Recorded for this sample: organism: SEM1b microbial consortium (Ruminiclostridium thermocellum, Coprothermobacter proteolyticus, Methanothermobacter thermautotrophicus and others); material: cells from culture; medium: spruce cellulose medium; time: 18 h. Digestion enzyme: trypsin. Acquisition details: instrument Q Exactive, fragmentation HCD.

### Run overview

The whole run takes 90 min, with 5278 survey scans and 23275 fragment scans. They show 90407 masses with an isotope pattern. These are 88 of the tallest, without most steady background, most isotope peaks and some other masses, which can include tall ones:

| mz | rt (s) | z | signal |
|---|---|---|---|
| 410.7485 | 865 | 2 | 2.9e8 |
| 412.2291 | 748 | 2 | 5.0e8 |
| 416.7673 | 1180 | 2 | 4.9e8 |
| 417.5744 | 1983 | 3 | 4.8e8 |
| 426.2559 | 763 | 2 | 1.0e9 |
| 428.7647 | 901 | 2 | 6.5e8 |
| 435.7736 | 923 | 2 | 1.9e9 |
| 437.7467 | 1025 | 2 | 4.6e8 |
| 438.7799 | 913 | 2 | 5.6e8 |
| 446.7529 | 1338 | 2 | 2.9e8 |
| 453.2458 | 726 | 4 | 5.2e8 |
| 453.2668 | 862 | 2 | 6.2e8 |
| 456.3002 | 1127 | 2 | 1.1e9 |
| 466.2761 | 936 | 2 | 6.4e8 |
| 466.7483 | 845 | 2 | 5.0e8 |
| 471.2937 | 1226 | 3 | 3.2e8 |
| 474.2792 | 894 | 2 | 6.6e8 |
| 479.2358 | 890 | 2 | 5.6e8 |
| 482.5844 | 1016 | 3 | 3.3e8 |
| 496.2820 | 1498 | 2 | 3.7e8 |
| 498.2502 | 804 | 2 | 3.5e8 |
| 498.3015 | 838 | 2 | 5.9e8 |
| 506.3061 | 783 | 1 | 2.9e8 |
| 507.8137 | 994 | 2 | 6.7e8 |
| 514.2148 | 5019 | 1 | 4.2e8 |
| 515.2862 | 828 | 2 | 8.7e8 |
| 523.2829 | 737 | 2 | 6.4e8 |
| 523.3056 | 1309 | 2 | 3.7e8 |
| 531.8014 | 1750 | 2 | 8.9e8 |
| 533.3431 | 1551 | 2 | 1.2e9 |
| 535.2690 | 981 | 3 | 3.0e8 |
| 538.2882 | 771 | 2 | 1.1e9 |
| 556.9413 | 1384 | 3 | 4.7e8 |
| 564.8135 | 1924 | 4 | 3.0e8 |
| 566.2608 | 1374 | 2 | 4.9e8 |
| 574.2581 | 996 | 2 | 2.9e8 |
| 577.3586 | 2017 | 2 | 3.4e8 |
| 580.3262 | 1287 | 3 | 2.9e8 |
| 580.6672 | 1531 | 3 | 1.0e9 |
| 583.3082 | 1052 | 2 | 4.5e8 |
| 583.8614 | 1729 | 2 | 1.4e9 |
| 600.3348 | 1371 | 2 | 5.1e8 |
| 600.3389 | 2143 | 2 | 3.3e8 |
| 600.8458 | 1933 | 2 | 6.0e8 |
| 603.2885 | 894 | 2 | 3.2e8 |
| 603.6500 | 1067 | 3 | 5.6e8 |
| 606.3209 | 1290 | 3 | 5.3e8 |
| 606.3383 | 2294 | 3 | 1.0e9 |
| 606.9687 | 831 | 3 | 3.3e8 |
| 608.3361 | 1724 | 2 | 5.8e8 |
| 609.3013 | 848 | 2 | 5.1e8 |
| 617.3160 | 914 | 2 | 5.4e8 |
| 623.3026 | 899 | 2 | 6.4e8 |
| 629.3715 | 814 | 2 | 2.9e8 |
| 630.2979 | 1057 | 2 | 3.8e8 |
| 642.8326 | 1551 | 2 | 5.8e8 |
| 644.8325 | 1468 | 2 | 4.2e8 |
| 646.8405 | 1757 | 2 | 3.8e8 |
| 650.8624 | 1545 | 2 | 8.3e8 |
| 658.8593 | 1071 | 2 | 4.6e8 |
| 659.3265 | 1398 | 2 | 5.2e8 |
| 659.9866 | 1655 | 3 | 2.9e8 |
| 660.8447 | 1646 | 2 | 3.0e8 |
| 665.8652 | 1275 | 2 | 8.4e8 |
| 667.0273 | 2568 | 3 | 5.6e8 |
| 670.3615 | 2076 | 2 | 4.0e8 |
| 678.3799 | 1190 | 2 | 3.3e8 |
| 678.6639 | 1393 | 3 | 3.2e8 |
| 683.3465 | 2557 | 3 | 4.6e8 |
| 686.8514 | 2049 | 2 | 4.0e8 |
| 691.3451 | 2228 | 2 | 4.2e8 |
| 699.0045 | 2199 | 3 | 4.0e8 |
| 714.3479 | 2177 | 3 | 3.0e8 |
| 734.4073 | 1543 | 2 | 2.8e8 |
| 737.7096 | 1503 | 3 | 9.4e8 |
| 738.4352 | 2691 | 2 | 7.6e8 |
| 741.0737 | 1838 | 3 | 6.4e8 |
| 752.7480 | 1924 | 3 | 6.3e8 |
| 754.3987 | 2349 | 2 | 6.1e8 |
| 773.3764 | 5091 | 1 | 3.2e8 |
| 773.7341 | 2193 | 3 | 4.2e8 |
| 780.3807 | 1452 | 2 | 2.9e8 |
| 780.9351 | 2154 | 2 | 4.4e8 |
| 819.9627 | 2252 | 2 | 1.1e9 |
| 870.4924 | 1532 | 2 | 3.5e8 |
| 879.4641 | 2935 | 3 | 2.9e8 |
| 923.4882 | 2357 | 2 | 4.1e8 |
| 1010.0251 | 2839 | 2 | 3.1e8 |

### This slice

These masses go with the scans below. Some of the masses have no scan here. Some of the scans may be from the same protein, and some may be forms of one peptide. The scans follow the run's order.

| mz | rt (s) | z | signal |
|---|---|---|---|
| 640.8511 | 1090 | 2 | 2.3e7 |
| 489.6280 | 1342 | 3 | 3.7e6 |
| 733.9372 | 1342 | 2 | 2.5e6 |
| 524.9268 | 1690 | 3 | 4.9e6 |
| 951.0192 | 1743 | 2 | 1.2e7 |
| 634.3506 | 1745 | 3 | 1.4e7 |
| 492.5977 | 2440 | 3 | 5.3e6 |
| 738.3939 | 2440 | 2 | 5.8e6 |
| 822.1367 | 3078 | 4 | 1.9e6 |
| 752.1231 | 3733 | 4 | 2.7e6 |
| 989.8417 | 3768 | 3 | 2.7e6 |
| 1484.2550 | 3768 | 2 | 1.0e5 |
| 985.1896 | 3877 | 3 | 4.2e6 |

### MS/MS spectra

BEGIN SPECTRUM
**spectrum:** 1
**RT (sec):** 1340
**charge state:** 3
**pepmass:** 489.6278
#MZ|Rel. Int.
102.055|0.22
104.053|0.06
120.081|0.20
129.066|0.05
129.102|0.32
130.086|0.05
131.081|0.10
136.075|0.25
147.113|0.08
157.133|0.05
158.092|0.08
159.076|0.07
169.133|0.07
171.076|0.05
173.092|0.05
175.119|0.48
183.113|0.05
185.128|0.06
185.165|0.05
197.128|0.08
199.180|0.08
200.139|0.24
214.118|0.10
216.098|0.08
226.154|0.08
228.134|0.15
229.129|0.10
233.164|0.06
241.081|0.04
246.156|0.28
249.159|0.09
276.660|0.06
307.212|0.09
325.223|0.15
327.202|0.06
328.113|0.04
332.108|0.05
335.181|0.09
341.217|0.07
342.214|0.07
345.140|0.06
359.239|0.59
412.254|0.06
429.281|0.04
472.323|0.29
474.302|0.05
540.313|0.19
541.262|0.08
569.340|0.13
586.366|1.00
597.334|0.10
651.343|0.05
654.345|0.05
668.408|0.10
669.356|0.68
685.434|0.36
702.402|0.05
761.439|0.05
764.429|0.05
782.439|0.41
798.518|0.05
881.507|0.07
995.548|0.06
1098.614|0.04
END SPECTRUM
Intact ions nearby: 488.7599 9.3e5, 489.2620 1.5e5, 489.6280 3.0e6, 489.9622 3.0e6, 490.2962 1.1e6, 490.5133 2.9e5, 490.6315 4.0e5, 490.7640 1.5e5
What each peak is: y1 175.119, y2 246.156, y3 359.239, y4 472.323, y5 586.366, y6 685.434, y7 798.518, b2 226.154, b3 325.223, b4 412.254, b5 540.313, b6 669.356, b6++ 335.181, b7 782.439, b8 881.507, b9 995.548, y1-NH3 158.092, y2-NH3 229.129, y3-NH3 342.214, y5-NH3 569.340, y6-NH3 668.408, b3-H2O 307.212, b6-H2O 651.343, b7-H2O 764.429, LA-CO internal 157.133, PV-CO internal 169.133, LA internal 185.128, PV internal 197.128, NI-CO internal 200.139, VN internal 214.118, SQ internal 216.098, NI internal 228.134, LVN internal 327.202, NIL internal 341.217, SQE internal 345.140, PVSQE internal 541.262, PVSQEL internal 654.345, immonium E 102.055
ID: KPVSQELVNILAR [near certain, 99%]

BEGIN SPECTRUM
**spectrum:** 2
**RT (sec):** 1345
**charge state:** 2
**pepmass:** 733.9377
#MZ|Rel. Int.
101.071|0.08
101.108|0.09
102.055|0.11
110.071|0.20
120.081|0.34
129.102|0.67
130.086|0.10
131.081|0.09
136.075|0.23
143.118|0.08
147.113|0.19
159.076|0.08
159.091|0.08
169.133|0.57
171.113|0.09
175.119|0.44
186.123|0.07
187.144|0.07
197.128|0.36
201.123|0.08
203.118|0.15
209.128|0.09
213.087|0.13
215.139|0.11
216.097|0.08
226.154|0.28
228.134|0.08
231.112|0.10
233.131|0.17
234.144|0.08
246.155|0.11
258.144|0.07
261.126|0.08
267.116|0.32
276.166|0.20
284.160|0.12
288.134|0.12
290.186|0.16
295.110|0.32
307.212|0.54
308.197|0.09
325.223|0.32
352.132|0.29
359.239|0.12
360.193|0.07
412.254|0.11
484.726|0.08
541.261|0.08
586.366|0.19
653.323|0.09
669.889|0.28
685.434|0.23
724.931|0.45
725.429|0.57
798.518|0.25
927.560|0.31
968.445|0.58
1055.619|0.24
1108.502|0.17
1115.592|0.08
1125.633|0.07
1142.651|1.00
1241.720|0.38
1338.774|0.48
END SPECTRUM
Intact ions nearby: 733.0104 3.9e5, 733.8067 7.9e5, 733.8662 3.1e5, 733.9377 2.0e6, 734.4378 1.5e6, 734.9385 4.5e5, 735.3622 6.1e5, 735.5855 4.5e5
The same neutral mass as scan 1, at another charge and at about the same time. Recurring here: scan 1's b3, b4, y1, y2, y3, y5, y6 and y7.
What each peak is: y1 175.119, y2 246.155, y3 359.239, y5 586.366, y6 685.434, y7 798.518, y8 927.560, y9 1055.619, y10 1142.651, y11 1241.720, y12 1338.774, y12++ 669.889, b2 226.154, b3 325.223, b4 412.254, y10-NH3 1125.633, b2-NH3 209.128, b3-H2O 307.212, b3-NH3 308.197, a1 101.108, precursor-H2O++ 724.931, precursor-NH3++ 725.429, PV-CO internal 169.133, PV internal 197.128, SQ internal 216.097, NI internal 228.134, PVS internal 284.160, PVSQE internal 541.261, immonium Q 101.071, immonium E 102.055
ID: KPVSQELVNILAR [near certain, 99%]

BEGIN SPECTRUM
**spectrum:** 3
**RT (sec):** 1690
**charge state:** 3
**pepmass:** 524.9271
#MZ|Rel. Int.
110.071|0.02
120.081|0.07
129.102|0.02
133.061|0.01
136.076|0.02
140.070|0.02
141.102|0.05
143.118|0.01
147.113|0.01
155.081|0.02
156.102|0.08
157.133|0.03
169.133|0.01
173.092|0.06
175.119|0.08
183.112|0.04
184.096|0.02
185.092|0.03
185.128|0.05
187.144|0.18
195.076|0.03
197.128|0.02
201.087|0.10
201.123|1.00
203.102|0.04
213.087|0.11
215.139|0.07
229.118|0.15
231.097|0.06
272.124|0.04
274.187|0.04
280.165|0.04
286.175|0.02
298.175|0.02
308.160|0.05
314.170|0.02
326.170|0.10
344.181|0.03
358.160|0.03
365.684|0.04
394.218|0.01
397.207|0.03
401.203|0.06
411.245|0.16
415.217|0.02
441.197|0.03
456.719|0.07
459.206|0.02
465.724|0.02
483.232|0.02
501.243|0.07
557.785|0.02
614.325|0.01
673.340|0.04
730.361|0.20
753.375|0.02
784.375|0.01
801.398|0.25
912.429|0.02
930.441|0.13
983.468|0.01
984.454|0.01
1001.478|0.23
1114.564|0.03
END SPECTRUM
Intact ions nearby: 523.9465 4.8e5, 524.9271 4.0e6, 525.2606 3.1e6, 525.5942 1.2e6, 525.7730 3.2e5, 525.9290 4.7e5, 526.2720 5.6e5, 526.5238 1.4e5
What each peak is: y1 175.119, y2 274.187, y3 411.245, y5 673.340, y6 730.361, y6++ 365.684, y7 801.398, y7++ 401.203, y8 930.441, y8++ 465.724, y9 1001.478, y9++ 501.243, y10 1114.564, y10++ 557.785, b2 229.118, b3 358.160, b4 459.206, y3-NH3 394.218, y7-NH3 784.375, y8-H2O 912.429, y8-H2O++ 456.719, y9-H2O 983.468, y9-NH3 984.454, b4-H2O 441.197, a2 201.123, IA-CO internal 157.133, AE-CO internal 173.092, IA internal 185.128, TI-CO internal 187.144, TI-H2O internal 197.128, AE internal 201.087, ET-CO internal 203.102, ET-H2O internal 213.087, TI internal 215.139, ET internal 231.097, AEA internal 272.124, TIA internal 286.175, IAE internal 314.170, IET-H2O internal 326.170, IET internal 344.181, ETIA internal 415.217, immonium H 110.071, immonium F 120.081
ID: DIETIAEAGFDHVR [near certain, 99%]

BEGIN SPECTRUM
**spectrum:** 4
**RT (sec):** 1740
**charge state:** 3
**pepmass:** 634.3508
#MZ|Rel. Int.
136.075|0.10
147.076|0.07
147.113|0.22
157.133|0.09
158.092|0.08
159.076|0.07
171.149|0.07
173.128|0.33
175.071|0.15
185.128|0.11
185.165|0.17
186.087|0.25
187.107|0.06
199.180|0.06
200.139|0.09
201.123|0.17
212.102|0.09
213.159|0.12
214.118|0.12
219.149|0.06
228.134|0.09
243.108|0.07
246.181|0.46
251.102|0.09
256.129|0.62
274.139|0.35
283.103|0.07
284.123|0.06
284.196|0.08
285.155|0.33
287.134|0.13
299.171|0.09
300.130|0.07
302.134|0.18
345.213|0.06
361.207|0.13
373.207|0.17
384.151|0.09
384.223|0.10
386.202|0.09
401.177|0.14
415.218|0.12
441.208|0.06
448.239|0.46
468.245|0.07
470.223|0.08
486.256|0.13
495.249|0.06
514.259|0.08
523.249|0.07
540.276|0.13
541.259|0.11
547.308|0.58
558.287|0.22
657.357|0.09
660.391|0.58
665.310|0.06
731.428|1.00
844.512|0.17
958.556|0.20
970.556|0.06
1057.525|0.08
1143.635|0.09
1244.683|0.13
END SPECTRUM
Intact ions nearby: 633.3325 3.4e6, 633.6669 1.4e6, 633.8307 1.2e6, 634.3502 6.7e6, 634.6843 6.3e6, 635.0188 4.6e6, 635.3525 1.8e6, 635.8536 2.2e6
What each peak is: y1 147.113, y2 246.181, y3 361.207, y4 448.239, y5 547.308, y6 660.391, y7 731.428, y8 844.512, y9 958.556, y11 1143.635, y12 1244.683, b2 175.071, b3 274.139, b4 373.207, b6 558.287, b7 657.357, b11 1057.525, b3-H2O 256.129, b5-NH3 470.223, b6-H2O 540.276, b6-NH3 541.259, a2 147.076, a4 345.213, LA-CO internal 157.133, NA-CO internal 158.092, TG internal 159.076, VT-CO internal 173.128, LA internal 185.128, IV-CO internal 185.165, NA internal 186.087, SV internal 187.107, NL-CO internal 200.139, VT internal 201.123, IV internal 213.159, VN internal 214.118, NL internal 228.134, QN internal 243.108, VSD-H2O internal 284.123, AIV internal 284.196, VNA internal 285.155, TGQ internal 287.134, NLA internal 299.171, GQN internal 300.130, VSD internal 302.134, VVNA internal 384.223, NAVT internal 386.202, TGQN internal 401.177, IVSD internal 415.218
ID: SSVVNAVTGQNLAIVSDVK [near certain, 99%]

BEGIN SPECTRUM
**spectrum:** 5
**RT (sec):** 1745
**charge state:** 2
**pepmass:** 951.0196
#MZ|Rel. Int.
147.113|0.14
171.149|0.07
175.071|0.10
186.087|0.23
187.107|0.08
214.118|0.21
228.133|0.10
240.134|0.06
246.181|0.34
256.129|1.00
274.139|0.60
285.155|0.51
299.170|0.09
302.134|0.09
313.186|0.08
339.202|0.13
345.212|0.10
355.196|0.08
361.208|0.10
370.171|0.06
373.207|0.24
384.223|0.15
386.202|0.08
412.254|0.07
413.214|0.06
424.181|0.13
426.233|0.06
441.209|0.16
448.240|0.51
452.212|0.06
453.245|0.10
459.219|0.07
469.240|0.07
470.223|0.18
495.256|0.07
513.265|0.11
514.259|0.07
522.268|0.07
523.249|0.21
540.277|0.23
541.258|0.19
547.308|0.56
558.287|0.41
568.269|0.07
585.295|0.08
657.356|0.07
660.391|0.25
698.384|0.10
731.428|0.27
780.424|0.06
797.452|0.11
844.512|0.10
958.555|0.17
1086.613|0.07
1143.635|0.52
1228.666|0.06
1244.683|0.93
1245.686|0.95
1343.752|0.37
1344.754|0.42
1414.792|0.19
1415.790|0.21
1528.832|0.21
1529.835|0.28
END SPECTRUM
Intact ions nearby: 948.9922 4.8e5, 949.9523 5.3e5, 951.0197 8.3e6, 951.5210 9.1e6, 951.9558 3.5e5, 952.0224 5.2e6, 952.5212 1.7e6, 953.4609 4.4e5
The same neutral mass as scan 4, at another charge and at about the same time. The peaks in common include that scan's y4, y5, y6, y7, y8, y9, y11 and y12.
What each peak is: y1 147.113, y2 246.181, y3 361.208, y4 448.240, y5 547.308, y6 660.391, y7 731.428, y8 844.512, y9 958.555, y10 1086.613, y11 1143.635, y12 1244.683, y13 1343.752, y14 1414.792, y15 1528.832, b2 175.071, b3 274.139, b4 373.207, b6 558.287, b7 657.356, b3-H2O 256.129, b4-H2O 355.196, b5-H2O 469.240, b5-NH3 470.223, b6-H2O 540.277, b6-NH3 541.258, a4 345.212, NA internal 186.087, SV internal 187.107, VN internal 214.118, NL internal 228.133, VNA internal 285.155, NLA internal 299.170, VSD internal 302.134, VVN internal 313.186, VVNA internal 384.223, NAVT internal 386.202, NLAI internal 412.254, GQNL internal 413.214, y12 isotope 1245.686, y13 isotope 1344.754, y14 isotope 1415.790, y15 isotope 1529.835
ID: SSVVNAVTGQNLAIVSDVK [near certain, 99%]

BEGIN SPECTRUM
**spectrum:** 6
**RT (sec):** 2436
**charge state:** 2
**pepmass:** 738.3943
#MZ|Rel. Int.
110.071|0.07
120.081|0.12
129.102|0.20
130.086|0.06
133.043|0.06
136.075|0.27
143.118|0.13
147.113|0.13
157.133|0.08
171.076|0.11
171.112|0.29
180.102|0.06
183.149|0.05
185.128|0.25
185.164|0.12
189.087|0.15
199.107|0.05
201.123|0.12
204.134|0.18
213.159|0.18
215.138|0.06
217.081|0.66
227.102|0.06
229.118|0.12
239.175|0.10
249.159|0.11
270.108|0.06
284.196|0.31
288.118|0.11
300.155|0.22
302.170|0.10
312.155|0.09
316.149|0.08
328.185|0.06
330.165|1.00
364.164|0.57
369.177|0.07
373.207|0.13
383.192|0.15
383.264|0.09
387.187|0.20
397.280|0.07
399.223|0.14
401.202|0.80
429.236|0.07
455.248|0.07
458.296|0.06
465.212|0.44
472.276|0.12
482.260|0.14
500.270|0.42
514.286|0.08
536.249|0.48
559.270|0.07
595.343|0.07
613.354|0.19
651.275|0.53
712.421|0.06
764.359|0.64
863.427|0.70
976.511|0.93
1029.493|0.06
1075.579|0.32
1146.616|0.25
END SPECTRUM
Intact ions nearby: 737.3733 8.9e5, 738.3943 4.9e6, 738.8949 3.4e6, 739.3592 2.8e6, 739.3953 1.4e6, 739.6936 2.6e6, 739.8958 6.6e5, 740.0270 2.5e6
What each peak is: y1 147.113, y2 204.134, y3 364.164, y4 465.212, y5 536.249, y6 651.275, y7 764.359, y8 863.427, y9 976.511, y10 1075.579, y11 1146.616, b2 217.081, b3 330.165, b4 401.202, b5 500.270, b6 613.354, b7 712.421, y1-H2O 129.102, y1-NH3 130.086, b3-H2O 312.155, b4-H2O 383.192, b5-H2O 482.260, b6-H2O 595.343, a2 189.087, a3 302.170, a4 373.207, a5 472.276, AV-CO internal 143.118, IA-CO internal 157.133, AV internal 171.112, IA internal 185.128, VL-CO internal 185.164, DI-CO internal 201.123, VL internal 213.159, DI internal 229.118, DAT-H2O internal 270.108, IAV internal 284.196, DAT internal 288.118, DIA internal 300.155, VID internal 328.185, AVLV internal 383.264, IAVL internal 397.280, DIAV internal 399.223, immonium C(cam) 133.043
ID: TDIAVLVIDATC(+57.02)GK [near certain, 99%]

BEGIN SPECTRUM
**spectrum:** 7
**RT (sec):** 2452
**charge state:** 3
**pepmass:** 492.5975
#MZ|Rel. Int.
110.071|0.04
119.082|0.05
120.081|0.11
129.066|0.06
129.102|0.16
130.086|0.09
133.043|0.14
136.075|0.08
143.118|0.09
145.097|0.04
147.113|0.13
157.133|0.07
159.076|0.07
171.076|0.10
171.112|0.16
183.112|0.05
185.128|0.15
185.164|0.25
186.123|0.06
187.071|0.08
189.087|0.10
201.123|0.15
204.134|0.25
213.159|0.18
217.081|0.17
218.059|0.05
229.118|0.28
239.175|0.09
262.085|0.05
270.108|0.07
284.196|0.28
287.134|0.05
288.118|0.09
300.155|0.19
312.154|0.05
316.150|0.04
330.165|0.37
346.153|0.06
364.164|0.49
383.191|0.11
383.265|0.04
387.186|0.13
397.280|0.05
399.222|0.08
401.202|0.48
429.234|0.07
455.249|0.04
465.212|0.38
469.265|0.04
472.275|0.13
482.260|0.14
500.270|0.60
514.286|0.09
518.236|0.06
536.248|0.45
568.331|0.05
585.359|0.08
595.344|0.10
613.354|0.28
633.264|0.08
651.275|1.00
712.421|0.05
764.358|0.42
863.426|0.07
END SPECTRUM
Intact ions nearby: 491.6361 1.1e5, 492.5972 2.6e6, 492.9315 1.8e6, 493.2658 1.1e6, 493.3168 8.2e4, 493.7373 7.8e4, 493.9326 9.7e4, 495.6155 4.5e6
Same neutral mass as scan 6, at another charge and at about the same time. The peaks in common include that scan's y1, y2, y3, y4, y5, y6, y7 and y8.
What each peak is: y1 147.113, y2 204.134, y3 364.164, y4 465.212, y5 536.248, y6 651.275, y7 764.358, y8 863.426, b2 217.081, b3 330.165, b4 401.202, b5 500.270, b6 613.354, b7 712.421, y1-H2O 129.102, y1-NH3 130.086, y2-H2O 186.123, y3-H2O 346.153, y5-H2O 518.236, y6-H2O 633.264, b3-H2O 312.154, b4-H2O 383.191, b5-H2O 482.260, b6-H2O 595.344, a2 189.087, a5 472.275, a6 585.359, AV-CO internal 143.118, IA-CO internal 157.133, DA-CO internal 159.076, AV internal 171.112, IA internal 185.128, VL-CO internal 185.164, DA internal 187.071, DI-CO internal 201.123, VL internal 213.159, C(+57.02)G internal 218.059, DI internal 229.118, TC(+57.02) internal 262.085, DAT-H2O internal 270.108, IAV internal 284.196, DAT internal 288.118, DIA internal 300.155, AVLV internal 383.265, IAVL internal 397.280, DIAV internal 399.222, immonium C(cam) 133.043
ID: TDIAVLVIDATC(+57.02)GK [near certain, 99%]

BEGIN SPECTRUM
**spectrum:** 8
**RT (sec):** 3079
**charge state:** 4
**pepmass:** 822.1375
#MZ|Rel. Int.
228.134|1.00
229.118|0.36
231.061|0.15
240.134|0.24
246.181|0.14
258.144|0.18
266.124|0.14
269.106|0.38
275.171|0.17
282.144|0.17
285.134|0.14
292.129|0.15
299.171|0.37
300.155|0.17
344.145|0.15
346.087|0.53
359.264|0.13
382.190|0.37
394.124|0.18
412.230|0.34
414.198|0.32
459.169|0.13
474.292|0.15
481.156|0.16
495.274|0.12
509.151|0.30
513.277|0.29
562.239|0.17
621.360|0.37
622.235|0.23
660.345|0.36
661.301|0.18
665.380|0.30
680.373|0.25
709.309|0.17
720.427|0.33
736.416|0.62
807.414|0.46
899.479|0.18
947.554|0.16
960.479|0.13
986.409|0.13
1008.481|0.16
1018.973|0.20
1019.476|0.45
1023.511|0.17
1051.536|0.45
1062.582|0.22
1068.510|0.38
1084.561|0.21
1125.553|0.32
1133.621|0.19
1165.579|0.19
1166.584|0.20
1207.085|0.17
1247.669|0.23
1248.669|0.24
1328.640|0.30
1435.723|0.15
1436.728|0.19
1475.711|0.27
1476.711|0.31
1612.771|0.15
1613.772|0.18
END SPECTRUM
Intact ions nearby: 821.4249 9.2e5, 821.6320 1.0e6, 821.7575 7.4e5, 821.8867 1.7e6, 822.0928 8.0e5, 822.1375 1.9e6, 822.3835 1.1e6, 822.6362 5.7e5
What each peak is: y2 275.171, y3 412.230, y4 513.277, y5 660.345, y6 807.414, y8 1051.536, y9 1165.579, y10 1328.640, y11 1475.711, y12 1612.771, y15++ 1018.973, y16++ 1068.510, b2 228.134, b3 299.171, b4 414.198, y2-NH3 258.144, b3-NH3 282.144, LAD internal 300.155, DID internal 344.145, DDD internal 346.087, DDY internal 394.124, DIDD internal 459.169, DDDY internal 509.151, YNFH internal 562.239, y15++ isotope 1019.476, y9 isotope 1166.584, y11 isotope 1476.711, y12 isotope 1613.772
ID: NLADIDDDYIVYNFHFYNPFFFTHQK with an M+2 precursor [near certain, 99%]

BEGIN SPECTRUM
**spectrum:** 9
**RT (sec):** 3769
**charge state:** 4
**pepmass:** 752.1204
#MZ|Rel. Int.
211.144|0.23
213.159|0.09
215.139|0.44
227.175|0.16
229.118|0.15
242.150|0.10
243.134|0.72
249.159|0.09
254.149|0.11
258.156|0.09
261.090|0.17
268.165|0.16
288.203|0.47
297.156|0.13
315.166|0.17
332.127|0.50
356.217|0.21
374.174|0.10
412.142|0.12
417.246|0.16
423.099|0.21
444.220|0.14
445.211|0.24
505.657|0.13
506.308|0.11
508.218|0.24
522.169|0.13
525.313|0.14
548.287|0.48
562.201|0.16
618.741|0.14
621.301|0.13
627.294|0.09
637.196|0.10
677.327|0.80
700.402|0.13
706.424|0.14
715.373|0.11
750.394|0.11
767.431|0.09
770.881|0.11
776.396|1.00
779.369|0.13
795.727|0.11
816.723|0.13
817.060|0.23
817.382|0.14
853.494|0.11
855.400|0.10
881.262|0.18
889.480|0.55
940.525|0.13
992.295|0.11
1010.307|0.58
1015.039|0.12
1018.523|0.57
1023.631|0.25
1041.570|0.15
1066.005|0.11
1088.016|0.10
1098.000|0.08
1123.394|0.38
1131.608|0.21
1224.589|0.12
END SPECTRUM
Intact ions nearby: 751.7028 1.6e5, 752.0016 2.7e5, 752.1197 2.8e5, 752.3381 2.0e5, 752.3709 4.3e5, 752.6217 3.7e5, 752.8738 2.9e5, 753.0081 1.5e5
What each peak is: y4 508.218, y5 621.301, y7 779.369, y23++ 1224.589, b3 332.127, b4 445.211, y2-CH4SO 258.156, y4-CH4SO 444.220, y7-CH4SO 715.373
ID: AMELLPLGPVVIIDTPGIDDEGTLGEM(+15.99)R, carrying a potassium ion in place of a proton (+37.956 Da) at an undetermined site [toss-up, 40%]

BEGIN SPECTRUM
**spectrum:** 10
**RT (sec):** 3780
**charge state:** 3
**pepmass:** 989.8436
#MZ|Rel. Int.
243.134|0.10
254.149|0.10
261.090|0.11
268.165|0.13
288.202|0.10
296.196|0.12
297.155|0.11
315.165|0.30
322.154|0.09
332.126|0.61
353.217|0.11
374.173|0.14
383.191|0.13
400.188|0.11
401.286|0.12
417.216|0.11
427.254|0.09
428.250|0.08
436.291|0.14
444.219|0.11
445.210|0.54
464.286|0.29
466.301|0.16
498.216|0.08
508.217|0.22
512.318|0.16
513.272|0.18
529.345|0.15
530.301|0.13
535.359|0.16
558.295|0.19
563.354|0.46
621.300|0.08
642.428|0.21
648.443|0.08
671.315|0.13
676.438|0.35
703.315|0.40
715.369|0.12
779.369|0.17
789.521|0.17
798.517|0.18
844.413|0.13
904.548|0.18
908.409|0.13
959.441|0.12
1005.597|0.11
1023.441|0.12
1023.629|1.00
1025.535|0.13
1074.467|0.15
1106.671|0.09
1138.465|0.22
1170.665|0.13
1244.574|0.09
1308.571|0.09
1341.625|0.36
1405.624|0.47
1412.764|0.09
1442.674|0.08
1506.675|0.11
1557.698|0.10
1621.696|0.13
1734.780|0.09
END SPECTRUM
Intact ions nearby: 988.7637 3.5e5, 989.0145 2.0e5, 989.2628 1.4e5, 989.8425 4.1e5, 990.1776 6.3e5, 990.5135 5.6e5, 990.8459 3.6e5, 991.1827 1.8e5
What each peak is: y2 322.154, y4 508.217, y5 621.300, y7 779.369, y8 908.409, y9 1023.441, y10 1138.465, y12 1308.571, y13 1405.624, y13++ 703.315, y14 1506.675, y15 1621.696, y16 1734.780, b3 332.126, b4 445.210, b5 558.295, y4-CH4SO 444.219, y7-CH4SO 715.369, y8-CH4SO 844.413, y9-CH4SO 959.441, y10-CH4SO 1074.467, y12-CH4SO 1244.574, y13-CH4SO 1341.625, y13-CH4SO++ 671.315, y14-CH4SO 1442.674, y15-CH4SO 1557.698, a4 417.216, a5 530.301, GPV internal 254.149, PLG internal 268.165, PVV internal 296.196, GPVV internal 353.217, MEL internal 374.173, PGID internal 383.191, PLGPV internal 464.286, PGIDD internal 498.216, PLGPVV internal 563.354
ID: AMELLPLGPVVIIDTPGIDDEGTLGEM(+15.99)R [near certain, 99%]

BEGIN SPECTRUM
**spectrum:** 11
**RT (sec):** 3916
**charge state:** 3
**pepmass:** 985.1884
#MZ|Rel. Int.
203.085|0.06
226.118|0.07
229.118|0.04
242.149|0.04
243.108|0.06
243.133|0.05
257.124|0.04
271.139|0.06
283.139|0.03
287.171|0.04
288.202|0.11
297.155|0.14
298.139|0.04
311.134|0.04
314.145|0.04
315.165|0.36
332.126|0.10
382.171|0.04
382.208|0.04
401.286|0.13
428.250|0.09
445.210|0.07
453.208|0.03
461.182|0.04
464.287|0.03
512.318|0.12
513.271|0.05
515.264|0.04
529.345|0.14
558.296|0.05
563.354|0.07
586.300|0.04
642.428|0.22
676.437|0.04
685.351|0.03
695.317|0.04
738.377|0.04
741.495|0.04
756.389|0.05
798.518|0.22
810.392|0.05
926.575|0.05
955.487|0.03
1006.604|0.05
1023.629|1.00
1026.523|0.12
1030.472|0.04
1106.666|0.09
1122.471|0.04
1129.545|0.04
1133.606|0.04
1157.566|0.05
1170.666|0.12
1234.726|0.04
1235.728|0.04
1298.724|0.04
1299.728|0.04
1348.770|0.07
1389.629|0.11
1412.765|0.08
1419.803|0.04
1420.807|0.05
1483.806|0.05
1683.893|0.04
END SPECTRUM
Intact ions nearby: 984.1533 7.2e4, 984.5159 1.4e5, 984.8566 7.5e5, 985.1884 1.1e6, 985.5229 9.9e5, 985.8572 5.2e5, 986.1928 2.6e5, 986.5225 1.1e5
What each peak is: y10 1122.471, y13 1389.629, y13++ 695.317, b2 203.085, b3 332.126, b4 445.210, b5 558.296
ID: AMELLPLGPVVIIDTPGIDDEGTLGEMR with an M+2 precursor [toss-up, 50%]

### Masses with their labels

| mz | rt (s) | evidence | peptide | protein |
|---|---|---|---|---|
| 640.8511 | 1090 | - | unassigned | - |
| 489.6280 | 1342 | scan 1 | KPVSQELVNILAR | celC |
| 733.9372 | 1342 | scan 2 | KPVSQELVNILAR | celC |
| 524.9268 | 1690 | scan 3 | DIETIAEAGFDHVR | celC |
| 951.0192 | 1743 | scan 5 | SSVVNAVTGQNLAIVSDVK | Small GTP-binding protein (A3DBF4) |
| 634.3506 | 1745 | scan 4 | SSVVNAVTGQNLAIVSDVK | Small GTP-binding protein (A3DBF4) |
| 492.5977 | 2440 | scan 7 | TDIAVLVIDATC(+57.02)GK | Small GTP-binding protein (A3DBF4) |
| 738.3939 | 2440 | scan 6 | TDIAVLVIDATC(+57.02)GK | Small GTP-binding protein (A3DBF4) |
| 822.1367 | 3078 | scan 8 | NLADIDDDYIVYNFHFYNPFFFTHQK with an M+2 precursor | celC |
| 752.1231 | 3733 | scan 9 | AMELLPLGPVVIIDTPGIDDEGTLGEM(+15.99)R, carrying a potassium ion in place of a proton (+37.956 Da) at an undetermined site (only a guess) | Small GTP-binding protein (A3DBF4), if the peptide is right |
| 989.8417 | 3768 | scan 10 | AMELLPLGPVVIIDTPGIDDEGTLGEM(+15.99)R | Small GTP-binding protein (A3DBF4) |
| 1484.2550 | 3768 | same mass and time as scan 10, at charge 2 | AMELLPLGPVVIIDTPGIDDEGTLGEM(+15.99)R | Small GTP-binding protein (A3DBF4) |
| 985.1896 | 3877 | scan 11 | AMELLPLGPVVIIDTPGIDDEGTLGEMR with an M+2 precursor (uncertain) | Small GTP-binding protein (A3DBF4), if the peptide is right |

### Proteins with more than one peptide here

- Scans 1, 2, 3 and 8: 3 peptides of Endoglucanase C (celC, A3DJ77, Acetivibrio thermocellus). These scans cover residues 33-46, 184-209 and 328-340 of its 343 residues.
- Scans 4, 5, 6, 7 and 10: 3 peptides of Small GTP-binding protein (Cthe_0042, A3DBF4, Acetivibrio thermocellus). These scans cover residues 25-43, 53-80 and 91-104 of its 400 residues. Scans 9 and 11 may belong here too.